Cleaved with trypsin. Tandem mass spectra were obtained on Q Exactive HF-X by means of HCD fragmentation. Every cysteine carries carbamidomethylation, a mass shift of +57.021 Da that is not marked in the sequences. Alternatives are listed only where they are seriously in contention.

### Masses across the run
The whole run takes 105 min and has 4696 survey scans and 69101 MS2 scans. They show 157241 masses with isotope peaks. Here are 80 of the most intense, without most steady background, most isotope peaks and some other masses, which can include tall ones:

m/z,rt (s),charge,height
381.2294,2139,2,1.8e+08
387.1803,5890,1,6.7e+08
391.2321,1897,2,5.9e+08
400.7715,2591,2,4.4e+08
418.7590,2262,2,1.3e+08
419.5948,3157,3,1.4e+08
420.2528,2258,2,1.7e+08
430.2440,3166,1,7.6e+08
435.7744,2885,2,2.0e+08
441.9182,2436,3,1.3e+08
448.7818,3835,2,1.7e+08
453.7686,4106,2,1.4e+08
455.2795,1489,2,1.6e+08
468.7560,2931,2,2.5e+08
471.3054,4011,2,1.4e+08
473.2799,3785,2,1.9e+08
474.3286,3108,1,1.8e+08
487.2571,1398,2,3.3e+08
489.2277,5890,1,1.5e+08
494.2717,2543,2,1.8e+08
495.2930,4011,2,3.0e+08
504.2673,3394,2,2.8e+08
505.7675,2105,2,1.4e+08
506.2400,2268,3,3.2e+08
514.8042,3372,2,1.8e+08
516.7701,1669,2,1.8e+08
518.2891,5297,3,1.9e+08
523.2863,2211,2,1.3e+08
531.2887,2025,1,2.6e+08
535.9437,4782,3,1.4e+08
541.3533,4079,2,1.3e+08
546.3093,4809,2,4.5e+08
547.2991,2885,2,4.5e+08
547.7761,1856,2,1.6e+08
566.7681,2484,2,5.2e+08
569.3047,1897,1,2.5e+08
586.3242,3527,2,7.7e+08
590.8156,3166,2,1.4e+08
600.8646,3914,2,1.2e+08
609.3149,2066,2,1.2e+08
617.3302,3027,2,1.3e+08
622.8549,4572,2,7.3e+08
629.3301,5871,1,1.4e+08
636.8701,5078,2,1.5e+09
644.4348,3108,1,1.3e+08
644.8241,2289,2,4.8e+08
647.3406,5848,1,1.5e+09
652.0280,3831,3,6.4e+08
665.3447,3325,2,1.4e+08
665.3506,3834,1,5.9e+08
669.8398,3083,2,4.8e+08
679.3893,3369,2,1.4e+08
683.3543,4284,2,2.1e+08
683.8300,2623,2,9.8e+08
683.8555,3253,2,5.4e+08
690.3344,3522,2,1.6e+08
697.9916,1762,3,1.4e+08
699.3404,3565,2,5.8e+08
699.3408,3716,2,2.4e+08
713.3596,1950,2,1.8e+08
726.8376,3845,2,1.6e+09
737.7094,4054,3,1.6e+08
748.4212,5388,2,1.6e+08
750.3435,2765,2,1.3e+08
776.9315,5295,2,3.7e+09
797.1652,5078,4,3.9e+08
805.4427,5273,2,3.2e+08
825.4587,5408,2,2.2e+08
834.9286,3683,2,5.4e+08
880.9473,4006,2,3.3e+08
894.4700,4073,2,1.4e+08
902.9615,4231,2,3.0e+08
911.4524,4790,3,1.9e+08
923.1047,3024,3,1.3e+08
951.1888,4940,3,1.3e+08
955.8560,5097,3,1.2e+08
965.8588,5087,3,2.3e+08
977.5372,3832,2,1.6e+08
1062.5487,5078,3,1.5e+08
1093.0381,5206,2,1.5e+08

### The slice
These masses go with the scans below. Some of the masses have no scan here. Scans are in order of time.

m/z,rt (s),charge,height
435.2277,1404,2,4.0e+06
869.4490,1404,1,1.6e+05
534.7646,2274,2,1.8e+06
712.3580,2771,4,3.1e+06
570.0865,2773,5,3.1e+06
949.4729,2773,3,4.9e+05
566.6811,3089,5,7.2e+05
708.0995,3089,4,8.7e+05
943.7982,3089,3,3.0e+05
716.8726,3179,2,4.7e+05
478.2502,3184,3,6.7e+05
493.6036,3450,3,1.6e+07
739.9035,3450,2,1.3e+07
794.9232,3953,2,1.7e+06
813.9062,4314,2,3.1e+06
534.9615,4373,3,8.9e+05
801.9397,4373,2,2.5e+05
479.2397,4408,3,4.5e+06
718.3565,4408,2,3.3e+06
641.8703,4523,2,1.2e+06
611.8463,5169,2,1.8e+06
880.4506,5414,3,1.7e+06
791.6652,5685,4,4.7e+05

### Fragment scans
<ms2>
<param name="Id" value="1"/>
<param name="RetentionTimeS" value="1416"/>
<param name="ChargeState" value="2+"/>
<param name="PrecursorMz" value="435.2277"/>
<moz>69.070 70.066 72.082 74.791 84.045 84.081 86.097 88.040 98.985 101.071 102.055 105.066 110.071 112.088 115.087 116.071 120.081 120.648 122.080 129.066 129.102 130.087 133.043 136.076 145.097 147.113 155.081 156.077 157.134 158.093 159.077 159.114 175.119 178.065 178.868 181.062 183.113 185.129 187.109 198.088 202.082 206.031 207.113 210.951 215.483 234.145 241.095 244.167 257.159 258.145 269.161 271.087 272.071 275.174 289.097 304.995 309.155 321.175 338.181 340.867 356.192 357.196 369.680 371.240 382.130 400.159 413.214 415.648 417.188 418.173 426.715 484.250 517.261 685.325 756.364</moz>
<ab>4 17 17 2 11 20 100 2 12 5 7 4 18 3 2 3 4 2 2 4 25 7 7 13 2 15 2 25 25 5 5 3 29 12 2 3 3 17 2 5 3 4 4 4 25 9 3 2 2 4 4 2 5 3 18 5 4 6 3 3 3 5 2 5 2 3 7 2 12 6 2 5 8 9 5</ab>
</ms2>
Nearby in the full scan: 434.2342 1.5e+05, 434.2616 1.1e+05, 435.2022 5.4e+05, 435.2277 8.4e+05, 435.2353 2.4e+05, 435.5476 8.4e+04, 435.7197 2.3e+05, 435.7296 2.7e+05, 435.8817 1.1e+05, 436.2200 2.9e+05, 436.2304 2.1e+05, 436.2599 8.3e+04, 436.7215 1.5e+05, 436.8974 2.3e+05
Leading candidate: IASNAGSIH - 99%
Fragment ions:
156.077 y1
269.161 y2
356.192 y3
413.214 y4
207.113 y4^2
484.250 y5
685.325 y7
756.364 y8
185.129 b2
338.181 y3-18
369.680 y8-18^2
157.134 a2
244.167 a3
426.715 precursor-17^2
258.145 GSI internal
86.097 imm L/I
110.071 imm H

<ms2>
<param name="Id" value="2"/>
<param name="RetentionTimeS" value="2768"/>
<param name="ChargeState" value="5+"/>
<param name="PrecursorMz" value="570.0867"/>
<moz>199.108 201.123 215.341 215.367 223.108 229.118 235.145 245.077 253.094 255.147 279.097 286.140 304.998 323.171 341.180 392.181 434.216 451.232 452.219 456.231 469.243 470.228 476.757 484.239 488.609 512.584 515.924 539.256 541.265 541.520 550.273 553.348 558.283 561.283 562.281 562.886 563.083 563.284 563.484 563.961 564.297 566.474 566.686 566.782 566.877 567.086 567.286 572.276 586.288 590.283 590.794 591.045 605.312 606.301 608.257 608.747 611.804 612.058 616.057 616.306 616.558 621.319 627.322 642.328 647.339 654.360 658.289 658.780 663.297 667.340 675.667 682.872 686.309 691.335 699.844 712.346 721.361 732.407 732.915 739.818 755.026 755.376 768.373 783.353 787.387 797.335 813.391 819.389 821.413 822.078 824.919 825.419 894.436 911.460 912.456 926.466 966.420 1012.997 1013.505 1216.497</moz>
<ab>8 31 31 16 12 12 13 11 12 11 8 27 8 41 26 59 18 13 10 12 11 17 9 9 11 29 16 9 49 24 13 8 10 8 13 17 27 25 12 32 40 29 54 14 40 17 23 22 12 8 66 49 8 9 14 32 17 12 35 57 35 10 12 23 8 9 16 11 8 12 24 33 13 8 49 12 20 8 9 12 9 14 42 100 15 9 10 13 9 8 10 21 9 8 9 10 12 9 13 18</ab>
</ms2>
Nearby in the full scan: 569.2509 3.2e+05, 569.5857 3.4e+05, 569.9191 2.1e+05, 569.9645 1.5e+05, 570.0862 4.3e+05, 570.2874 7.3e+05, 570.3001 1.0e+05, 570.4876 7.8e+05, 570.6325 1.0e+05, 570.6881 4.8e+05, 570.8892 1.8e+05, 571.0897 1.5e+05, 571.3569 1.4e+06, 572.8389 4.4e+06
Leading candidate: QGTVTPTHYNVIHDTTGLKPDHMQR - 99%
Fragment ions:
434.216 y3
286.140 y4^2
686.309 y5
783.353 y6
392.181 y6^2
911.460 y7
456.231 y7^2
642.328 y11^2
699.844 y12^2
768.373 y13^2
512.584 y13^3
824.919 y14^2
621.319 y16^3
1012.997 y17^2
675.667 y17^3
721.361 y18^3
755.026 y19^3
787.387 y20^3
550.273 b10^2
894.436 y7-17
691.335 y12-17^2
469.243 b5-18
470.228 b5-17
567.286 b6-17
667.340 b7-18
484.239 b9-18^2
541.265 b10-18^2
590.794 b11-18^2
647.339 b12-18^2
566.474 precursor-18^5
566.686 precursor-17^5
341.180 KPD internal
912.456 y7 iso1
1013.505 y17^2 iso1

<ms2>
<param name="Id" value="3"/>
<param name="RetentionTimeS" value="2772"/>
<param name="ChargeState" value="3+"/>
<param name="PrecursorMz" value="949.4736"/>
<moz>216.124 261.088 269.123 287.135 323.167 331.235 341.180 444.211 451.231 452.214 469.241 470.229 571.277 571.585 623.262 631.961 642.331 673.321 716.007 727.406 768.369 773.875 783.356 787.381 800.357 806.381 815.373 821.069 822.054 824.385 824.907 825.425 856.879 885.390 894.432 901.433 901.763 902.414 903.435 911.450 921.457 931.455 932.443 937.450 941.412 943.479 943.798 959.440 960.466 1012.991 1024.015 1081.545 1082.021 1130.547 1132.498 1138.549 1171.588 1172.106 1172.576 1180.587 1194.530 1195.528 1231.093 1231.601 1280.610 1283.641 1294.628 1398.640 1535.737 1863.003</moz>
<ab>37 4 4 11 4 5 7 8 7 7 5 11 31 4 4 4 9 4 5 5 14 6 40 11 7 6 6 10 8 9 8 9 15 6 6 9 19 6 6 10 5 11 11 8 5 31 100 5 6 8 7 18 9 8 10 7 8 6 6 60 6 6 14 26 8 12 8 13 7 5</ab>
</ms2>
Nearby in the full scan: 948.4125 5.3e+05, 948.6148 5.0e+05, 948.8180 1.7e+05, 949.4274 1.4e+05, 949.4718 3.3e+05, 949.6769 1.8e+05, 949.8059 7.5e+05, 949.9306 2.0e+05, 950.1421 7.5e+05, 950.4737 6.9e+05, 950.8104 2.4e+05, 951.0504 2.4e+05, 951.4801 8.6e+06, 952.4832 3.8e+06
The same neutral mass as scan 2, at another charge and at about the same time. The peaks in common include scan 2's y6, y7, y11^2, y13^2, y14^2 and y17^2.
Leading candidate: QGTVTPTHYNVIHDTTGLKPDHMQR - 99%
Fragment ions:
571.277 y4
783.356 y6
911.450 y7
1081.545 y9
1283.641 y11
642.331 y11^2
1535.737 y13
768.369 y13^2
824.907 y14^2
931.455 y16^2
1012.991 y17^2
1180.587 y20^2
1231.093 y21^2
287.135 b3
1138.549 b21^2
894.432 y7-17
1171.588 y20-18^2
269.123 b3-18
469.241 b5-18
470.229 b5-17
1294.628 b12-17
773.875 b14-17^2
824.385 b15-17^2
903.435 b17-17^2
1024.015 b19-17^2
943.479 precursor-18^3
943.798 precursor-17^3
341.180 KPD internal
1231.601 y21^2 iso1

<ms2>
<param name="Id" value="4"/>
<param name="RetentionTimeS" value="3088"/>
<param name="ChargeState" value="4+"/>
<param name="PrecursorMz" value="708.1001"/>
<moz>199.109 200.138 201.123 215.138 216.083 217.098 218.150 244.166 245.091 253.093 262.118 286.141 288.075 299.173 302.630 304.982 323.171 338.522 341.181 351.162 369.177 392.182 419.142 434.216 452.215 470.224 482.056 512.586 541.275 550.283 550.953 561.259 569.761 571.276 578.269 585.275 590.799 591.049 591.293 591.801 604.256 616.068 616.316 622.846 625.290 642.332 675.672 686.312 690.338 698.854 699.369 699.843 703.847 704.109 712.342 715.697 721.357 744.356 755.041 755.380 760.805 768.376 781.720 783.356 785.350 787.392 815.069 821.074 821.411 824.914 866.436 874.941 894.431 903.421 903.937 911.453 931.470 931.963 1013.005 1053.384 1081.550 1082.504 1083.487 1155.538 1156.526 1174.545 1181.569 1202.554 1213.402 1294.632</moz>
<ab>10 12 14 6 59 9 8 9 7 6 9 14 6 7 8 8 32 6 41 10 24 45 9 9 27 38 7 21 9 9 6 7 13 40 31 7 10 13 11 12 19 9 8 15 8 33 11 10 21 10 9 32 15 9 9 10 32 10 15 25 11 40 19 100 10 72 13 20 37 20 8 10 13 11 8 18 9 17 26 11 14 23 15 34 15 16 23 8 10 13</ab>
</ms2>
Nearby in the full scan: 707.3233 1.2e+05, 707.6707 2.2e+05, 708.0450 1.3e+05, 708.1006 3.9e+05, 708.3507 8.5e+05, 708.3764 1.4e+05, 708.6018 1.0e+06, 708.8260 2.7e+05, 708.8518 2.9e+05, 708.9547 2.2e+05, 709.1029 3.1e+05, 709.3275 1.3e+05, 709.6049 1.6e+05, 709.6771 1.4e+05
Compared with scan 2, the neutral mass is about 17.03 Da lighter. Recurring here: that scan's y13^2, y13^3, y14^2, y17^2, y17^3, y18^3, y19^3 and y20^3.
Leading candidate: [Gln->pyro-Glu]-QGTVTPTHYNVIHDTTGLKPDHMQR - 99%
Fragment ions:
434.216 y3
571.276 y4
286.141 y4^2
686.312 y5
783.356 y6
392.182 y6^2
911.453 y7
1081.550 y9
541.275 y9^2
591.801 y10^2
642.332 y11^2
699.843 y12^2
768.376 y13^2
512.586 y13^3
824.914 y14^2
550.283 y14^3
931.470 y16^2
1013.005 y17^2
675.672 y17^3
721.357 y18^3
755.041 y19^3
787.392 y20^3
821.074 y21^3
369.177 b4
470.224 b5
1082.504 b10
1181.569 b11
1294.632 b12
903.421 b17^2
894.431 y7-17
351.162 b4-18
452.215 b5-18
341.181 a4
703.847 precursor-17^4
199.109 TP internal
201.123 TV internal
253.093 HD internal
712.342 PTHYNV internal
755.380 y19^3 iso1
821.411 y21^3 iso1

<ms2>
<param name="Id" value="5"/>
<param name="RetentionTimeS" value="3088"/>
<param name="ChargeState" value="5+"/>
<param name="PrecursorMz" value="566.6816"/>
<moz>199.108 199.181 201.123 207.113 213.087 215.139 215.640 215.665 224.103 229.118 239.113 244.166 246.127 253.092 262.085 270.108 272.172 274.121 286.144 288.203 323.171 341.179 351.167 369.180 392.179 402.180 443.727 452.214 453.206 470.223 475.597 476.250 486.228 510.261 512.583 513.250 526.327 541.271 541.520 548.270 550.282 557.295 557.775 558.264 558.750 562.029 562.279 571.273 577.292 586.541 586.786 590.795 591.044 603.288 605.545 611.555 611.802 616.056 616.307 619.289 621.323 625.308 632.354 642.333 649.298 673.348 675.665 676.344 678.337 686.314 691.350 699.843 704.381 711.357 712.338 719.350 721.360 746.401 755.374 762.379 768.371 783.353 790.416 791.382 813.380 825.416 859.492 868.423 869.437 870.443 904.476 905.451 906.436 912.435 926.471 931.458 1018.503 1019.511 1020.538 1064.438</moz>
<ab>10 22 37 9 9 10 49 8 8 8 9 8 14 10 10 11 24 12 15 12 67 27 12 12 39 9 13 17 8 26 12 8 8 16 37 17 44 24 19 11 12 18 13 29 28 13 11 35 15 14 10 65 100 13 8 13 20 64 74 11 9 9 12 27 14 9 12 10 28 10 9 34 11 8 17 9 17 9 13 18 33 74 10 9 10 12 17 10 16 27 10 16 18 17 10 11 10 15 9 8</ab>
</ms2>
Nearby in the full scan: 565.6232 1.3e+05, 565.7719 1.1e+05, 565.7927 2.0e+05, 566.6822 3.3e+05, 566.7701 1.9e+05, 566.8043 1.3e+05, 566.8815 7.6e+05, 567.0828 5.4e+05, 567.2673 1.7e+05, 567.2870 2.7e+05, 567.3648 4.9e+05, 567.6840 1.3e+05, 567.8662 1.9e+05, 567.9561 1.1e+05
The same neutral mass as scan 4, in a different charge state and at about the same time. Shared peaks include scan 4's y11^2, y12^2, y13^2, y13^3, y14^3, y16^2, y17^3 and y18^3.
Leading candidate: [Gln->pyro-Glu]-QGTVTPTHYNVIHDTTGLKPDHMQR - 99%
Fragment ions:
571.273 y4
286.144 y4^2
686.314 y5
783.353 y6
392.179 y6^2
642.333 y11^2
699.843 y12^2
768.371 y13^2
512.583 y13^3
550.282 y14^3
931.458 y16^2
621.323 y16^3
675.665 y17^3
721.360 y18^3
270.108 b3
369.180 b4
470.223 b5
351.167 b4-18
452.214 b5-18
453.206 b5-17
341.179 a4
712.338 PTHYNV internal

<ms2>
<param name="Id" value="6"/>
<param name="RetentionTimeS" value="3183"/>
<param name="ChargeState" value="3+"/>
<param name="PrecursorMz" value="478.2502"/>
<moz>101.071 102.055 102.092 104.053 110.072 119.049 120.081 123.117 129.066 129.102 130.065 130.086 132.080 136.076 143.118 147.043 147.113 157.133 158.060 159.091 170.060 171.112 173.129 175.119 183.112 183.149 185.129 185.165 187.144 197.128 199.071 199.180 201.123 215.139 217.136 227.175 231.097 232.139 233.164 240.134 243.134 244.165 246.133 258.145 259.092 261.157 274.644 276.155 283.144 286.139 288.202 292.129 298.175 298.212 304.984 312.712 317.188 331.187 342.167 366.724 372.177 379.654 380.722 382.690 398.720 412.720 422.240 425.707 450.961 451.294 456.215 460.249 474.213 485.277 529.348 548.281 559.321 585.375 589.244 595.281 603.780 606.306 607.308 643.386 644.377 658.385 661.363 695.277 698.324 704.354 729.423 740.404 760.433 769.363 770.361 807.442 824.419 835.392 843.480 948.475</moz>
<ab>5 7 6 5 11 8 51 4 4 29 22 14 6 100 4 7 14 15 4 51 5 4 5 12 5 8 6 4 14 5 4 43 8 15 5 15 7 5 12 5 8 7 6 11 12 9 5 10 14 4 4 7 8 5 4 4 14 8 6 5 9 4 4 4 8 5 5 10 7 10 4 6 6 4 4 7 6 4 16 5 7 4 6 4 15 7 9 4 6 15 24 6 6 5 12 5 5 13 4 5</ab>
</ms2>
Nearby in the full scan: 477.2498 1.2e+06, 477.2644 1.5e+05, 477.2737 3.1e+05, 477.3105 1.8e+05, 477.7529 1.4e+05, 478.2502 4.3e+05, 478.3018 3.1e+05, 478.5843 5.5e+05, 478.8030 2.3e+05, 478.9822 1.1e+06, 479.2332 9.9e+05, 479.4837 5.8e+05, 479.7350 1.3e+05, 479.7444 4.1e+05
Leading candidate: LLEEIMGEKENK - 90%
Fragment ions:
147.113 y1
261.157 y2
704.354 y6
835.392 y7
948.475 y8
603.780 y10^2
227.175 b2
129.102 y1-18
130.086 y1-17
595.281 y10-17^2
199.180 a2
102.055 imm E
104.053 imm M

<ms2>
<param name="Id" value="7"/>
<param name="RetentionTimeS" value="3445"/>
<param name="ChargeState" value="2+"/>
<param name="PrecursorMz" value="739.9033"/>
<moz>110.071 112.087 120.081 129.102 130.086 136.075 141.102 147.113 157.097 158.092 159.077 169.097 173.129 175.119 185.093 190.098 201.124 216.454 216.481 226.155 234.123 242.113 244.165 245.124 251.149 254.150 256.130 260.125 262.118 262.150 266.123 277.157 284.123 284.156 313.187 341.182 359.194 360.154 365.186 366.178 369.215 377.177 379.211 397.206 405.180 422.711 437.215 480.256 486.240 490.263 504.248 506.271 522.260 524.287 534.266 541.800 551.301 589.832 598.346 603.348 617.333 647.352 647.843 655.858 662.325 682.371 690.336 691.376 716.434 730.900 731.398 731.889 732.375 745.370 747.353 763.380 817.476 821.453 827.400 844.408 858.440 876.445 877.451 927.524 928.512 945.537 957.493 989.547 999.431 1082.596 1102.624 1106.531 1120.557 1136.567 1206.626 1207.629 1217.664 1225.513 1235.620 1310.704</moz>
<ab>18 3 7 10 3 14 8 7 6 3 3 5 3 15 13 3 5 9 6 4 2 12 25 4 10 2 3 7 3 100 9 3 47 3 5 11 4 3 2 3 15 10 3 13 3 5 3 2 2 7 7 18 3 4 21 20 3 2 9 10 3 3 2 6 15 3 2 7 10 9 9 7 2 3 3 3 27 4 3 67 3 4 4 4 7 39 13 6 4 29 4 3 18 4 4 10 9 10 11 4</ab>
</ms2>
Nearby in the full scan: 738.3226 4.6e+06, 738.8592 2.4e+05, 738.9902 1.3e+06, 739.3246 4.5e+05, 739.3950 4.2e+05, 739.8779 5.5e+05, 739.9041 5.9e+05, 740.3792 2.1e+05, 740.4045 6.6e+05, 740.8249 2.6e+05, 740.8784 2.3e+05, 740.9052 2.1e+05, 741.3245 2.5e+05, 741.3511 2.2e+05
Leading candidate: PADLHQTLLIDSR - 99%
Fragment ions:
175.119 y1
262.150 y2
377.177 y3
490.263 y4
603.348 y5
716.434 y6
817.476 y7
945.537 y8
1082.596 y9
541.800 y9^2
598.346 y10^2
1310.704 y11
655.858 y11^2
691.376 y12^2
169.097 b2
284.123 b3
397.206 b4
534.266 b5
662.325 b6
763.380 b7
876.445 b8
989.547 b9
1102.624 b10
1217.664 b11
158.092 y1-17
245.124 y2-17
360.154 y3-17
927.524 y8-18
928.512 y8-17
589.832 y10-17^2
647.352 y11-17^2
682.371 y12-18^2
745.370 b7-18
858.440 b8-18
141.102 a2
256.130 a3
369.215 a4
506.271 a5
730.900 precursor-18^2
731.398 precursor-17^2
251.149 LH internal
266.123 HQ internal
366.178 DLH internal
379.211 LHQ internal
437.215 ADLH internal
480.256 LHQT internal
110.071 imm H
112.087 imm R-17
877.451 b8 iso1

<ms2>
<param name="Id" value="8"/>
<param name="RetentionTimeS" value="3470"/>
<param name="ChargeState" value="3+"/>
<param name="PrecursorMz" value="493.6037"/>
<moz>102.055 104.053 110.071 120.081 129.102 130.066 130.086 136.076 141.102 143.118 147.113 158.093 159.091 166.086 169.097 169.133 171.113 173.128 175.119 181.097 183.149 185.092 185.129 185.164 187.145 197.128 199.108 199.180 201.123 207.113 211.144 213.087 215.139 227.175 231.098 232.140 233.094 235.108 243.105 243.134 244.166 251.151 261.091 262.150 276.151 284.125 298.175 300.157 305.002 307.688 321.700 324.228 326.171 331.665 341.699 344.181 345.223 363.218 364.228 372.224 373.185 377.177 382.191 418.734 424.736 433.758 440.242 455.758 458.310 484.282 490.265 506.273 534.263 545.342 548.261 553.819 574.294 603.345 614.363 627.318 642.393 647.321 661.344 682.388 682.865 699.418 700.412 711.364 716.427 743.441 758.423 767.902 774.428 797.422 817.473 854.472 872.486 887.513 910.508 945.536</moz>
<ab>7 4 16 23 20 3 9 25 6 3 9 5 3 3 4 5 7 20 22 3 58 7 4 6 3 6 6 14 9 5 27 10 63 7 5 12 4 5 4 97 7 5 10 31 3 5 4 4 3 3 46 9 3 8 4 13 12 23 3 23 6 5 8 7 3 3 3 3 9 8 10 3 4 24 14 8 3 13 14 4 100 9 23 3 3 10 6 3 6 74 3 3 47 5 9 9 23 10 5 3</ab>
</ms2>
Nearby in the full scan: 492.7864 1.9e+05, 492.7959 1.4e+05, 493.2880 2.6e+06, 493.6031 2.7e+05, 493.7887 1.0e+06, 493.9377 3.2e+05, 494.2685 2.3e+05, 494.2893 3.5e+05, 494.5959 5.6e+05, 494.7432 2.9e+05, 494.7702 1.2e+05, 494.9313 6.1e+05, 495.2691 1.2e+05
The same neutral mass as scan 7, at another charge and at about the same time. Shared peaks include scan 7's y1, y2, y3, y4, y5, y6, y7 and y8.
Leading candidate: PADLHQTLLIDSR - 90%
Fragment ions:
175.119 y1
262.150 y2
377.177 y3
490.265 y4
603.345 y5
716.427 y6
817.473 y7
945.536 y8
169.097 b2
284.125 b3
534.263 b5
331.665 b6^2
382.191 b7^2
158.093 y1-17
682.865 y12-17^2
373.185 b7-18^2
141.102 a2
506.273 a5
110.071 imm H

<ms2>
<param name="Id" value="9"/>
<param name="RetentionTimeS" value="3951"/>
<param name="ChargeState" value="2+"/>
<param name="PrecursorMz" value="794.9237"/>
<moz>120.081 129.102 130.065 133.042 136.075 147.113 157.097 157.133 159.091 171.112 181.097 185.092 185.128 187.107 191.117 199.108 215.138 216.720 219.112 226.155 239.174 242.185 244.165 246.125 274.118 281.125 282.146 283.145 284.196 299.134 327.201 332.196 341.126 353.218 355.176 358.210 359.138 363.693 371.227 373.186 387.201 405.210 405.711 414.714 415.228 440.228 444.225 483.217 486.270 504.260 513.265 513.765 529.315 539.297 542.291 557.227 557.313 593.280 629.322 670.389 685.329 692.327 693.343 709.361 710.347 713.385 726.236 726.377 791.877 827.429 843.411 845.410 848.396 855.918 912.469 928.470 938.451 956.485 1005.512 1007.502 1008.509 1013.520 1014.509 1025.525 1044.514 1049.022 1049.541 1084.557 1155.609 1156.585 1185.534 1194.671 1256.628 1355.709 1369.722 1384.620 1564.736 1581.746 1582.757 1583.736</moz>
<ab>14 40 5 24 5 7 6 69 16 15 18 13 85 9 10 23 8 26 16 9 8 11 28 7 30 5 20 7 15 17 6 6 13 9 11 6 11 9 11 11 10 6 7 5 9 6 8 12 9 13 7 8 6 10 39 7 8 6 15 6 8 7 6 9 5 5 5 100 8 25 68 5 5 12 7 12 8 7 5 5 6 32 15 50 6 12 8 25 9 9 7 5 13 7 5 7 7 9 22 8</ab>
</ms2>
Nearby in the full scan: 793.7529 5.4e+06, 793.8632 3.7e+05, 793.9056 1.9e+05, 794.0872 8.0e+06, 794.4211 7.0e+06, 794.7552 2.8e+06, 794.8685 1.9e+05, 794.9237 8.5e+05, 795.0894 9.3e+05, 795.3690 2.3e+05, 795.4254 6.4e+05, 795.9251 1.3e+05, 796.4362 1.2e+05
Leading candidate: AFITAAGLPNQPMTR via the M+1 peak - 99%
Fragment ions:
504.260 y4
843.411 y7
956.485 y8
1013.520 y9
1084.557 y10
1155.609 y11
1256.628 y12
1369.722 y13
219.112 b2
332.196 b3
415.228 b4-18
486.270 b5-18
557.313 b6-18
191.117 a2
120.081 imm F

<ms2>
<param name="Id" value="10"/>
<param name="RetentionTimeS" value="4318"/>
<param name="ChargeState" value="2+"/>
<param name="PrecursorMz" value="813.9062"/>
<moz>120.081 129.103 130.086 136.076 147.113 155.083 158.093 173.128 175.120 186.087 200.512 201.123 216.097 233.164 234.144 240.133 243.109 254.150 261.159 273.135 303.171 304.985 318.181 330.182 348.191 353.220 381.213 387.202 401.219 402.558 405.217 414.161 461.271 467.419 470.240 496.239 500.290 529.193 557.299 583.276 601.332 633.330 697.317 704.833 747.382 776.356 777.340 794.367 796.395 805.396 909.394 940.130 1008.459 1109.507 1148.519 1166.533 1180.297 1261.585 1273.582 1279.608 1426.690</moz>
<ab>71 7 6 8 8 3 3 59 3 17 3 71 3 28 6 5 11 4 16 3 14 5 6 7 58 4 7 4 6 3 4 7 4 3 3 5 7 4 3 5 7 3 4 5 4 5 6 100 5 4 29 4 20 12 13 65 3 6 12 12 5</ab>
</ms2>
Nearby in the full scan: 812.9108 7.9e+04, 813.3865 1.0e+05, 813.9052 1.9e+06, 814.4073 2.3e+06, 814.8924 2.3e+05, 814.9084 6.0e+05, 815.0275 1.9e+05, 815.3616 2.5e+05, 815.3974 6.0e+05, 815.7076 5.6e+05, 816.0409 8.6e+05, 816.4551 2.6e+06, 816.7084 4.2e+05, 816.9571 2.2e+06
Leading candidate: SIFLGTVDPNSDFSK - 99%
Fragment ions:
147.113 y1
234.144 y2
381.213 y3
496.239 y4
583.276 y5
697.317 y6
794.367 y7
909.394 y8
1008.459 y9
1109.507 y10
1166.533 y11
1279.608 y12
1426.690 y13
201.123 b2
348.191 b3
461.271 b4
129.103 y1-18
130.086 y1-17
776.356 y7-18
777.340 y7-17
1148.519 y11-18
704.833 y13-18^2
330.182 b3-18
500.290 b5-18
601.332 b6-18
173.128 a2
805.396 precursor-17^2
233.164 IF-28 internal
261.159 IF internal
318.181 FLG internal
414.161 DPNS internal
120.081 imm F

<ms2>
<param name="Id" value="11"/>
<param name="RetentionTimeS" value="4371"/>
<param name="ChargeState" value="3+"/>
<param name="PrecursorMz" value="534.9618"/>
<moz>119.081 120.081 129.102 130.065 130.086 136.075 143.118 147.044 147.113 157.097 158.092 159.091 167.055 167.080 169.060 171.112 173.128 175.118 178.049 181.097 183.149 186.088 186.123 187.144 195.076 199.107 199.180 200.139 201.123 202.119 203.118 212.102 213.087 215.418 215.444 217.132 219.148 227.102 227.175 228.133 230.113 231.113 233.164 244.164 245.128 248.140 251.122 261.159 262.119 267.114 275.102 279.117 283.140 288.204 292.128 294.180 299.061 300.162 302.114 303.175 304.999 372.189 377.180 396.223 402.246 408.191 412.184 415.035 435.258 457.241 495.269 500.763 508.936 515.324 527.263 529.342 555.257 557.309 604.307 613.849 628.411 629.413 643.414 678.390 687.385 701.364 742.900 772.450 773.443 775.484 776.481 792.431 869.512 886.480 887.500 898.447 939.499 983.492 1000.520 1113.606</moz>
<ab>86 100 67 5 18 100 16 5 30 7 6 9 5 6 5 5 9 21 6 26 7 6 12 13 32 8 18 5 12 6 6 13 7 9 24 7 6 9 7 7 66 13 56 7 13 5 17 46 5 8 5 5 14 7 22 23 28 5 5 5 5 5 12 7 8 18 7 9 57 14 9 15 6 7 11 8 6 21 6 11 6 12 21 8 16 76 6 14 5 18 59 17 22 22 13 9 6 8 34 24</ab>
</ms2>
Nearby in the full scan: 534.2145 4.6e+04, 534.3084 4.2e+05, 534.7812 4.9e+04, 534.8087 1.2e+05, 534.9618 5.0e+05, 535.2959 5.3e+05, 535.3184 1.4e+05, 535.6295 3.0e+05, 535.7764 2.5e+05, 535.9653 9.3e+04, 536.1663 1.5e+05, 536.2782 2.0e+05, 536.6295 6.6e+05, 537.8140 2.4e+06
Leading candidate: TQFLINGKPFYFK - 99%
Fragment ions:
147.113 y1
294.180 y2
457.241 y3
604.307 y4
701.364 y5
886.480 y7
1000.520 y8
500.763 y8^2
1113.606 y9
557.309 y9^2
613.849 y10^2
687.385 y11^2
230.113 b2
377.180 b3
129.102 y1-18
130.086 y1-17
983.492 y8-17
742.900 y12-17^2
212.102 b2-18
213.087 b2-17
202.119 a2
408.191 PFY internal
555.257 PFYF internal
120.081 imm F
136.075 imm Y

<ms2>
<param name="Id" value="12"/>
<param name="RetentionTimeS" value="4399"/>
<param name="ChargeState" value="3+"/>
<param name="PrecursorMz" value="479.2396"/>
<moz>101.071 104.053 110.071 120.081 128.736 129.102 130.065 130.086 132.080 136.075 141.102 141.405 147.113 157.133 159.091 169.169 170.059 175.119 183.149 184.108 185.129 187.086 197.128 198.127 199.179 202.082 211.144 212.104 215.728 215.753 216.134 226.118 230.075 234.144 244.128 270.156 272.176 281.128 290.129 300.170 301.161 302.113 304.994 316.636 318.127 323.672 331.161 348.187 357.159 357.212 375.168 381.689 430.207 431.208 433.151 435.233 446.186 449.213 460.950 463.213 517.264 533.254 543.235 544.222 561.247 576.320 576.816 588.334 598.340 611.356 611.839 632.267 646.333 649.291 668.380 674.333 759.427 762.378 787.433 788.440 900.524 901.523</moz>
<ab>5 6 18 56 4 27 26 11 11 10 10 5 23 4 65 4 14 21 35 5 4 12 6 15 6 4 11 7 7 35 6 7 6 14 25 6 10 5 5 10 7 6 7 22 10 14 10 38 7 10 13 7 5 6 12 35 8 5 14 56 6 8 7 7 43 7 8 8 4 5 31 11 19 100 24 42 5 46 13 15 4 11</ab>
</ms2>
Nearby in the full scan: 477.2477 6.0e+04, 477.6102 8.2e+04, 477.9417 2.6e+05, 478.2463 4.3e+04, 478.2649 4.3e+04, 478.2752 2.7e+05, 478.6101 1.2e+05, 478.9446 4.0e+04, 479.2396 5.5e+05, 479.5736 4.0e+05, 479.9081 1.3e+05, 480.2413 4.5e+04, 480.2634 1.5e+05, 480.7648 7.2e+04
Leading candidate: KDMWILWDNSK - 99%
Fragment ions:
147.113 y1
234.144 y2
348.187 y3
463.213 y4
649.291 y5
762.378 y6
381.689 y6^2
244.128 b2
375.168 b3
561.247 b4
281.128 b4^2
674.333 b5
129.102 y1-18
130.086 y1-17
331.161 y3-17
446.186 y4-17
632.267 y5-17
316.636 y5-17^2
226.118 b2-18
357.159 b3-18
543.235 b4-18
544.222 b4-17
216.134 a2
533.254 a4
646.333 a5
202.082 NS internal
230.075 DN internal
272.176 WI-28 internal
290.129 MW-28 internal
300.170 WI internal
302.113 WD internal
318.127 MW internal
431.208 MWI internal
433.151 DMW internal
104.053 imm M
159.091 imm W

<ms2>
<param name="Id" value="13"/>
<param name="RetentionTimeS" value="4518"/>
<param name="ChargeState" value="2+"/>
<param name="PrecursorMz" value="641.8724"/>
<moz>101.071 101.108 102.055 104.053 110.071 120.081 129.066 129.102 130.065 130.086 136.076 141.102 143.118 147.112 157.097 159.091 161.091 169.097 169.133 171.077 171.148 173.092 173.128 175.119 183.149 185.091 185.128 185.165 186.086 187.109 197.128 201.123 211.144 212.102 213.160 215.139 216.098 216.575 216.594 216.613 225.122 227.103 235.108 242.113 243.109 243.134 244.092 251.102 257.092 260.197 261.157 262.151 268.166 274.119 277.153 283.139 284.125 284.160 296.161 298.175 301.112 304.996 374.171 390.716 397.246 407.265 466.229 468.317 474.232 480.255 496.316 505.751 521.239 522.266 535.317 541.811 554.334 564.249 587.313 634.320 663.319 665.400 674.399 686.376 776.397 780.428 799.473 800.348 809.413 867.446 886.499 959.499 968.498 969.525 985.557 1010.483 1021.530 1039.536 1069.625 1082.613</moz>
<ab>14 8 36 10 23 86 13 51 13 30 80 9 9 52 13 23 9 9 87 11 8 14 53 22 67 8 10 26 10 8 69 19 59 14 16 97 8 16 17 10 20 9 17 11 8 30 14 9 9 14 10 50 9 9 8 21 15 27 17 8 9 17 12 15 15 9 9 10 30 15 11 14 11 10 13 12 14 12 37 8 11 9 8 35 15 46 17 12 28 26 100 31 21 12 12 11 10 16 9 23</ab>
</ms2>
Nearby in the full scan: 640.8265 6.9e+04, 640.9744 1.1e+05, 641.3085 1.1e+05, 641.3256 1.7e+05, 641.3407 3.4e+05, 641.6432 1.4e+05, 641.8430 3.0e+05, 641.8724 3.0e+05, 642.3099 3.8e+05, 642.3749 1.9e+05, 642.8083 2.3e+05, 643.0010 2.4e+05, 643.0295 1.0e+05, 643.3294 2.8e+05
Leading candidate: SIPVSLVLPDSR - 99%
Fragment ions:
175.119 y1
262.151 y2
474.232 y4
587.313 y5
686.376 y6
799.473 y7
886.499 y8
985.557 y9
1082.613 y10
541.811 y10^2
201.123 b2
298.175 b3
397.246 b4
173.128 a2

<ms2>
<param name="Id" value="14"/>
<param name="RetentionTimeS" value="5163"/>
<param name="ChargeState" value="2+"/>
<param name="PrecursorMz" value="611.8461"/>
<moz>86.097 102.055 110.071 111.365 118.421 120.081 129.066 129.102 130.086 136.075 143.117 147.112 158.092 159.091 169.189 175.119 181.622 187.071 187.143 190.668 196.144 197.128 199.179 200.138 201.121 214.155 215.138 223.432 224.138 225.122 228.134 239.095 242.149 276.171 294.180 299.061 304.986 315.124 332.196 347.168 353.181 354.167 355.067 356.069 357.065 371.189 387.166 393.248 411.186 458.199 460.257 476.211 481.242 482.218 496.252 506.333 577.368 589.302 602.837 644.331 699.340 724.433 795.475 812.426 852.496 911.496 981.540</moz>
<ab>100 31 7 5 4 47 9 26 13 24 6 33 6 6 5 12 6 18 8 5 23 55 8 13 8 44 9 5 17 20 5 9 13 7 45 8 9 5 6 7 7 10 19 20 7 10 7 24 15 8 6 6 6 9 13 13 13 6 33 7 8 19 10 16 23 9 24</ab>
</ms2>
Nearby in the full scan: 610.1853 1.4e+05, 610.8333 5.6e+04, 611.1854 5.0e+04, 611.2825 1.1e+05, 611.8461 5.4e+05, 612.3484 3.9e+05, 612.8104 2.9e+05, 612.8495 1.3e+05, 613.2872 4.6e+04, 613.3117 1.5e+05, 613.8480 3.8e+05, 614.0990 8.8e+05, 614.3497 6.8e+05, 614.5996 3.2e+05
Leading candidate: QLEGAFALVFK - 99%
Fragment ions:
147.112 y1
294.180 y2
393.248 y3
506.333 y4
577.368 y5
724.433 y6
795.475 y7
852.496 y8
981.540 y9
242.149 b2
371.189 b3
129.102 y1-18
130.086 y1-17
276.171 y2-18
224.138 b2-18
225.122 b2-17
353.181 b3-18
354.167 b3-17
411.186 b4-17
481.242 b5-18
482.218 b5-17
699.340 b7-18
812.426 b8-18
911.496 b9-18
214.155 a2
602.837 precursor-18^2
129.066 GA internal
187.071 EG internal
332.196 FAL internal
347.168 GAFA internal
86.097 imm L/I
102.055 imm E
120.081 imm F

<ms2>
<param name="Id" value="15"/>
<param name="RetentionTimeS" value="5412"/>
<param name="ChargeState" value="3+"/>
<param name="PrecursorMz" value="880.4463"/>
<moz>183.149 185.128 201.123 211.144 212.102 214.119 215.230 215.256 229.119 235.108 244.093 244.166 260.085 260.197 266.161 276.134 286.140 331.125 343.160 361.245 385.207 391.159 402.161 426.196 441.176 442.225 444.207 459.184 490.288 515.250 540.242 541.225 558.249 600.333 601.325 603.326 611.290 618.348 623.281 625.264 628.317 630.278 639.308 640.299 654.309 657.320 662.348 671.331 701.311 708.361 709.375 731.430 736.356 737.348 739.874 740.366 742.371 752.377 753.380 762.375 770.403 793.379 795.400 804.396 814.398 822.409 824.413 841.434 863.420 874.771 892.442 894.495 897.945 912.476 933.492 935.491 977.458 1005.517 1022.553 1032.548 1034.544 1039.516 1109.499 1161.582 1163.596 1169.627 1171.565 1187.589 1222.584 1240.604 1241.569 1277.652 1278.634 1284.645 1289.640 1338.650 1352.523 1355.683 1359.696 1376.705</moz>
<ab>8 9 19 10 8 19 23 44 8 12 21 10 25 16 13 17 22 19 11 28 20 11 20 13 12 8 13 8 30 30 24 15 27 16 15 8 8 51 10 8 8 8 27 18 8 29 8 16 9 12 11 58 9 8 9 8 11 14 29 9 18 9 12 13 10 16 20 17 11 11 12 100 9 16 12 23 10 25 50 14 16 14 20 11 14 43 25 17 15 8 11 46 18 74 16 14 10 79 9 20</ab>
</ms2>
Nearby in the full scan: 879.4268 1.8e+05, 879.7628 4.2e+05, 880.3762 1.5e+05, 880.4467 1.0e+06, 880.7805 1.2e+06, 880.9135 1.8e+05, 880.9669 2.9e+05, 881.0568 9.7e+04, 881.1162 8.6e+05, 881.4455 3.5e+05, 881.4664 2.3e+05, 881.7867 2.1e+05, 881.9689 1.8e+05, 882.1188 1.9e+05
Leading candidate: unassigned

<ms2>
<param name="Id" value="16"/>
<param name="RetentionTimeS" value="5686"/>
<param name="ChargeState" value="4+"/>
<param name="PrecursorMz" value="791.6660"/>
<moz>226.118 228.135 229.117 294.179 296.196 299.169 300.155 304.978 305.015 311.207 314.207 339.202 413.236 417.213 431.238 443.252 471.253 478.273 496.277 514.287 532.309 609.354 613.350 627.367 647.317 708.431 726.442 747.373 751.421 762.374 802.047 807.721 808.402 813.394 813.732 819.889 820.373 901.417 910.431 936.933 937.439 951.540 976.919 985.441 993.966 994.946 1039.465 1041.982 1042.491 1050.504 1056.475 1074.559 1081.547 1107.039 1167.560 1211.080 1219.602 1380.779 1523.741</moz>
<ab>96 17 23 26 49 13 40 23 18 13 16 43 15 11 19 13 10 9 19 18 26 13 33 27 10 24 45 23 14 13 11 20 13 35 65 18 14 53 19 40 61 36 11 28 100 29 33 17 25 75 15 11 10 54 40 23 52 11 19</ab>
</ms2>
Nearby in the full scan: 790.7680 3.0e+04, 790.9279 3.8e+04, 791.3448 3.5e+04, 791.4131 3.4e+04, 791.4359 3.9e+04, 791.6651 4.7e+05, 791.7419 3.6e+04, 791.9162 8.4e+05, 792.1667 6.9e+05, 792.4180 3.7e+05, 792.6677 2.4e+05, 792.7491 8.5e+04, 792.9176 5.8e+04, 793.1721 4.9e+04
Leading candidate: VTLVEALPQILNAYDENIKEYTTNHFK - 99%
Fragment ions:
294.179 y2
431.238 y3
747.373 y6
910.431 y7
1039.465 y8
1167.560 y9
1523.741 y12
762.374 y12^2
819.889 y13^2
901.417 y14^2
936.933 y15^2
993.966 y16^2
1050.504 y17^2
1107.039 y18^2
1219.602 y20^2
813.394 y20^3
314.207 b3
613.350 b6
726.442 b7
951.540 b9
985.441 y16-17^2
1041.982 y17-17^2
1211.080 y20-17^2
296.196 b3-18
708.431 b7-18
226.118 PQ internal
228.135 LN internal
229.117 VE internal
299.169 LNA internal
300.155 VEA internal
339.202 LPQ internal
413.236 LVEA internal
813.732 y20^3 iso1
937.439 y15^2 iso1
1042.491 y17-17^2 iso1

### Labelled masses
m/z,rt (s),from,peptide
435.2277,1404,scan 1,IASNAGSIH
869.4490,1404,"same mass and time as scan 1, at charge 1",IASNAGSIH
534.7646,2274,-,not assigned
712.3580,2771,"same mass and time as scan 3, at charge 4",QGTVTPTHYNVIHDTTGLKPDHMQR
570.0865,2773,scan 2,QGTVTPTHYNVIHDTTGLKPDHMQR
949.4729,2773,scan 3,QGTVTPTHYNVIHDTTGLKPDHMQR
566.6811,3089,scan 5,[Gln->pyro-Glu]-QGTVTPTHYNVIHDTTGLKPDHMQR
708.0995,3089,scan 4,[Gln->pyro-Glu]-QGTVTPTHYNVIHDTTGLKPDHMQR
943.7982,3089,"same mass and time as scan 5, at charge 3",[Gln->pyro-Glu]-QGTVTPTHYNVIHDTTGLKPDHMQR
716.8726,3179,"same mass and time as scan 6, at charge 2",LLEEIMGEKENK
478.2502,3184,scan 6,LLEEIMGEKENK
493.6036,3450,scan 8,PADLHQTLLIDSR
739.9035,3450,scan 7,PADLHQTLLIDSR
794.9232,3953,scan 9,AFITAAGLPNQPMTR via the M+1 peak
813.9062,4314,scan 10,SIFLGTVDPNSDFSK
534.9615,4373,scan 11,TQFLINGKPFYFK
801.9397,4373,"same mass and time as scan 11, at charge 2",TQFLINGKPFYFK
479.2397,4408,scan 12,KDMWILWDNSK
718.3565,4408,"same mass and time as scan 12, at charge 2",KDMWILWDNSK
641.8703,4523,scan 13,SIPVSLVLPDSR
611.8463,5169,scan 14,QLEGAFALVFK
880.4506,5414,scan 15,not assigned
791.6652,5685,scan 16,VTLVEALPQILNAYDENIKEYTTNHFK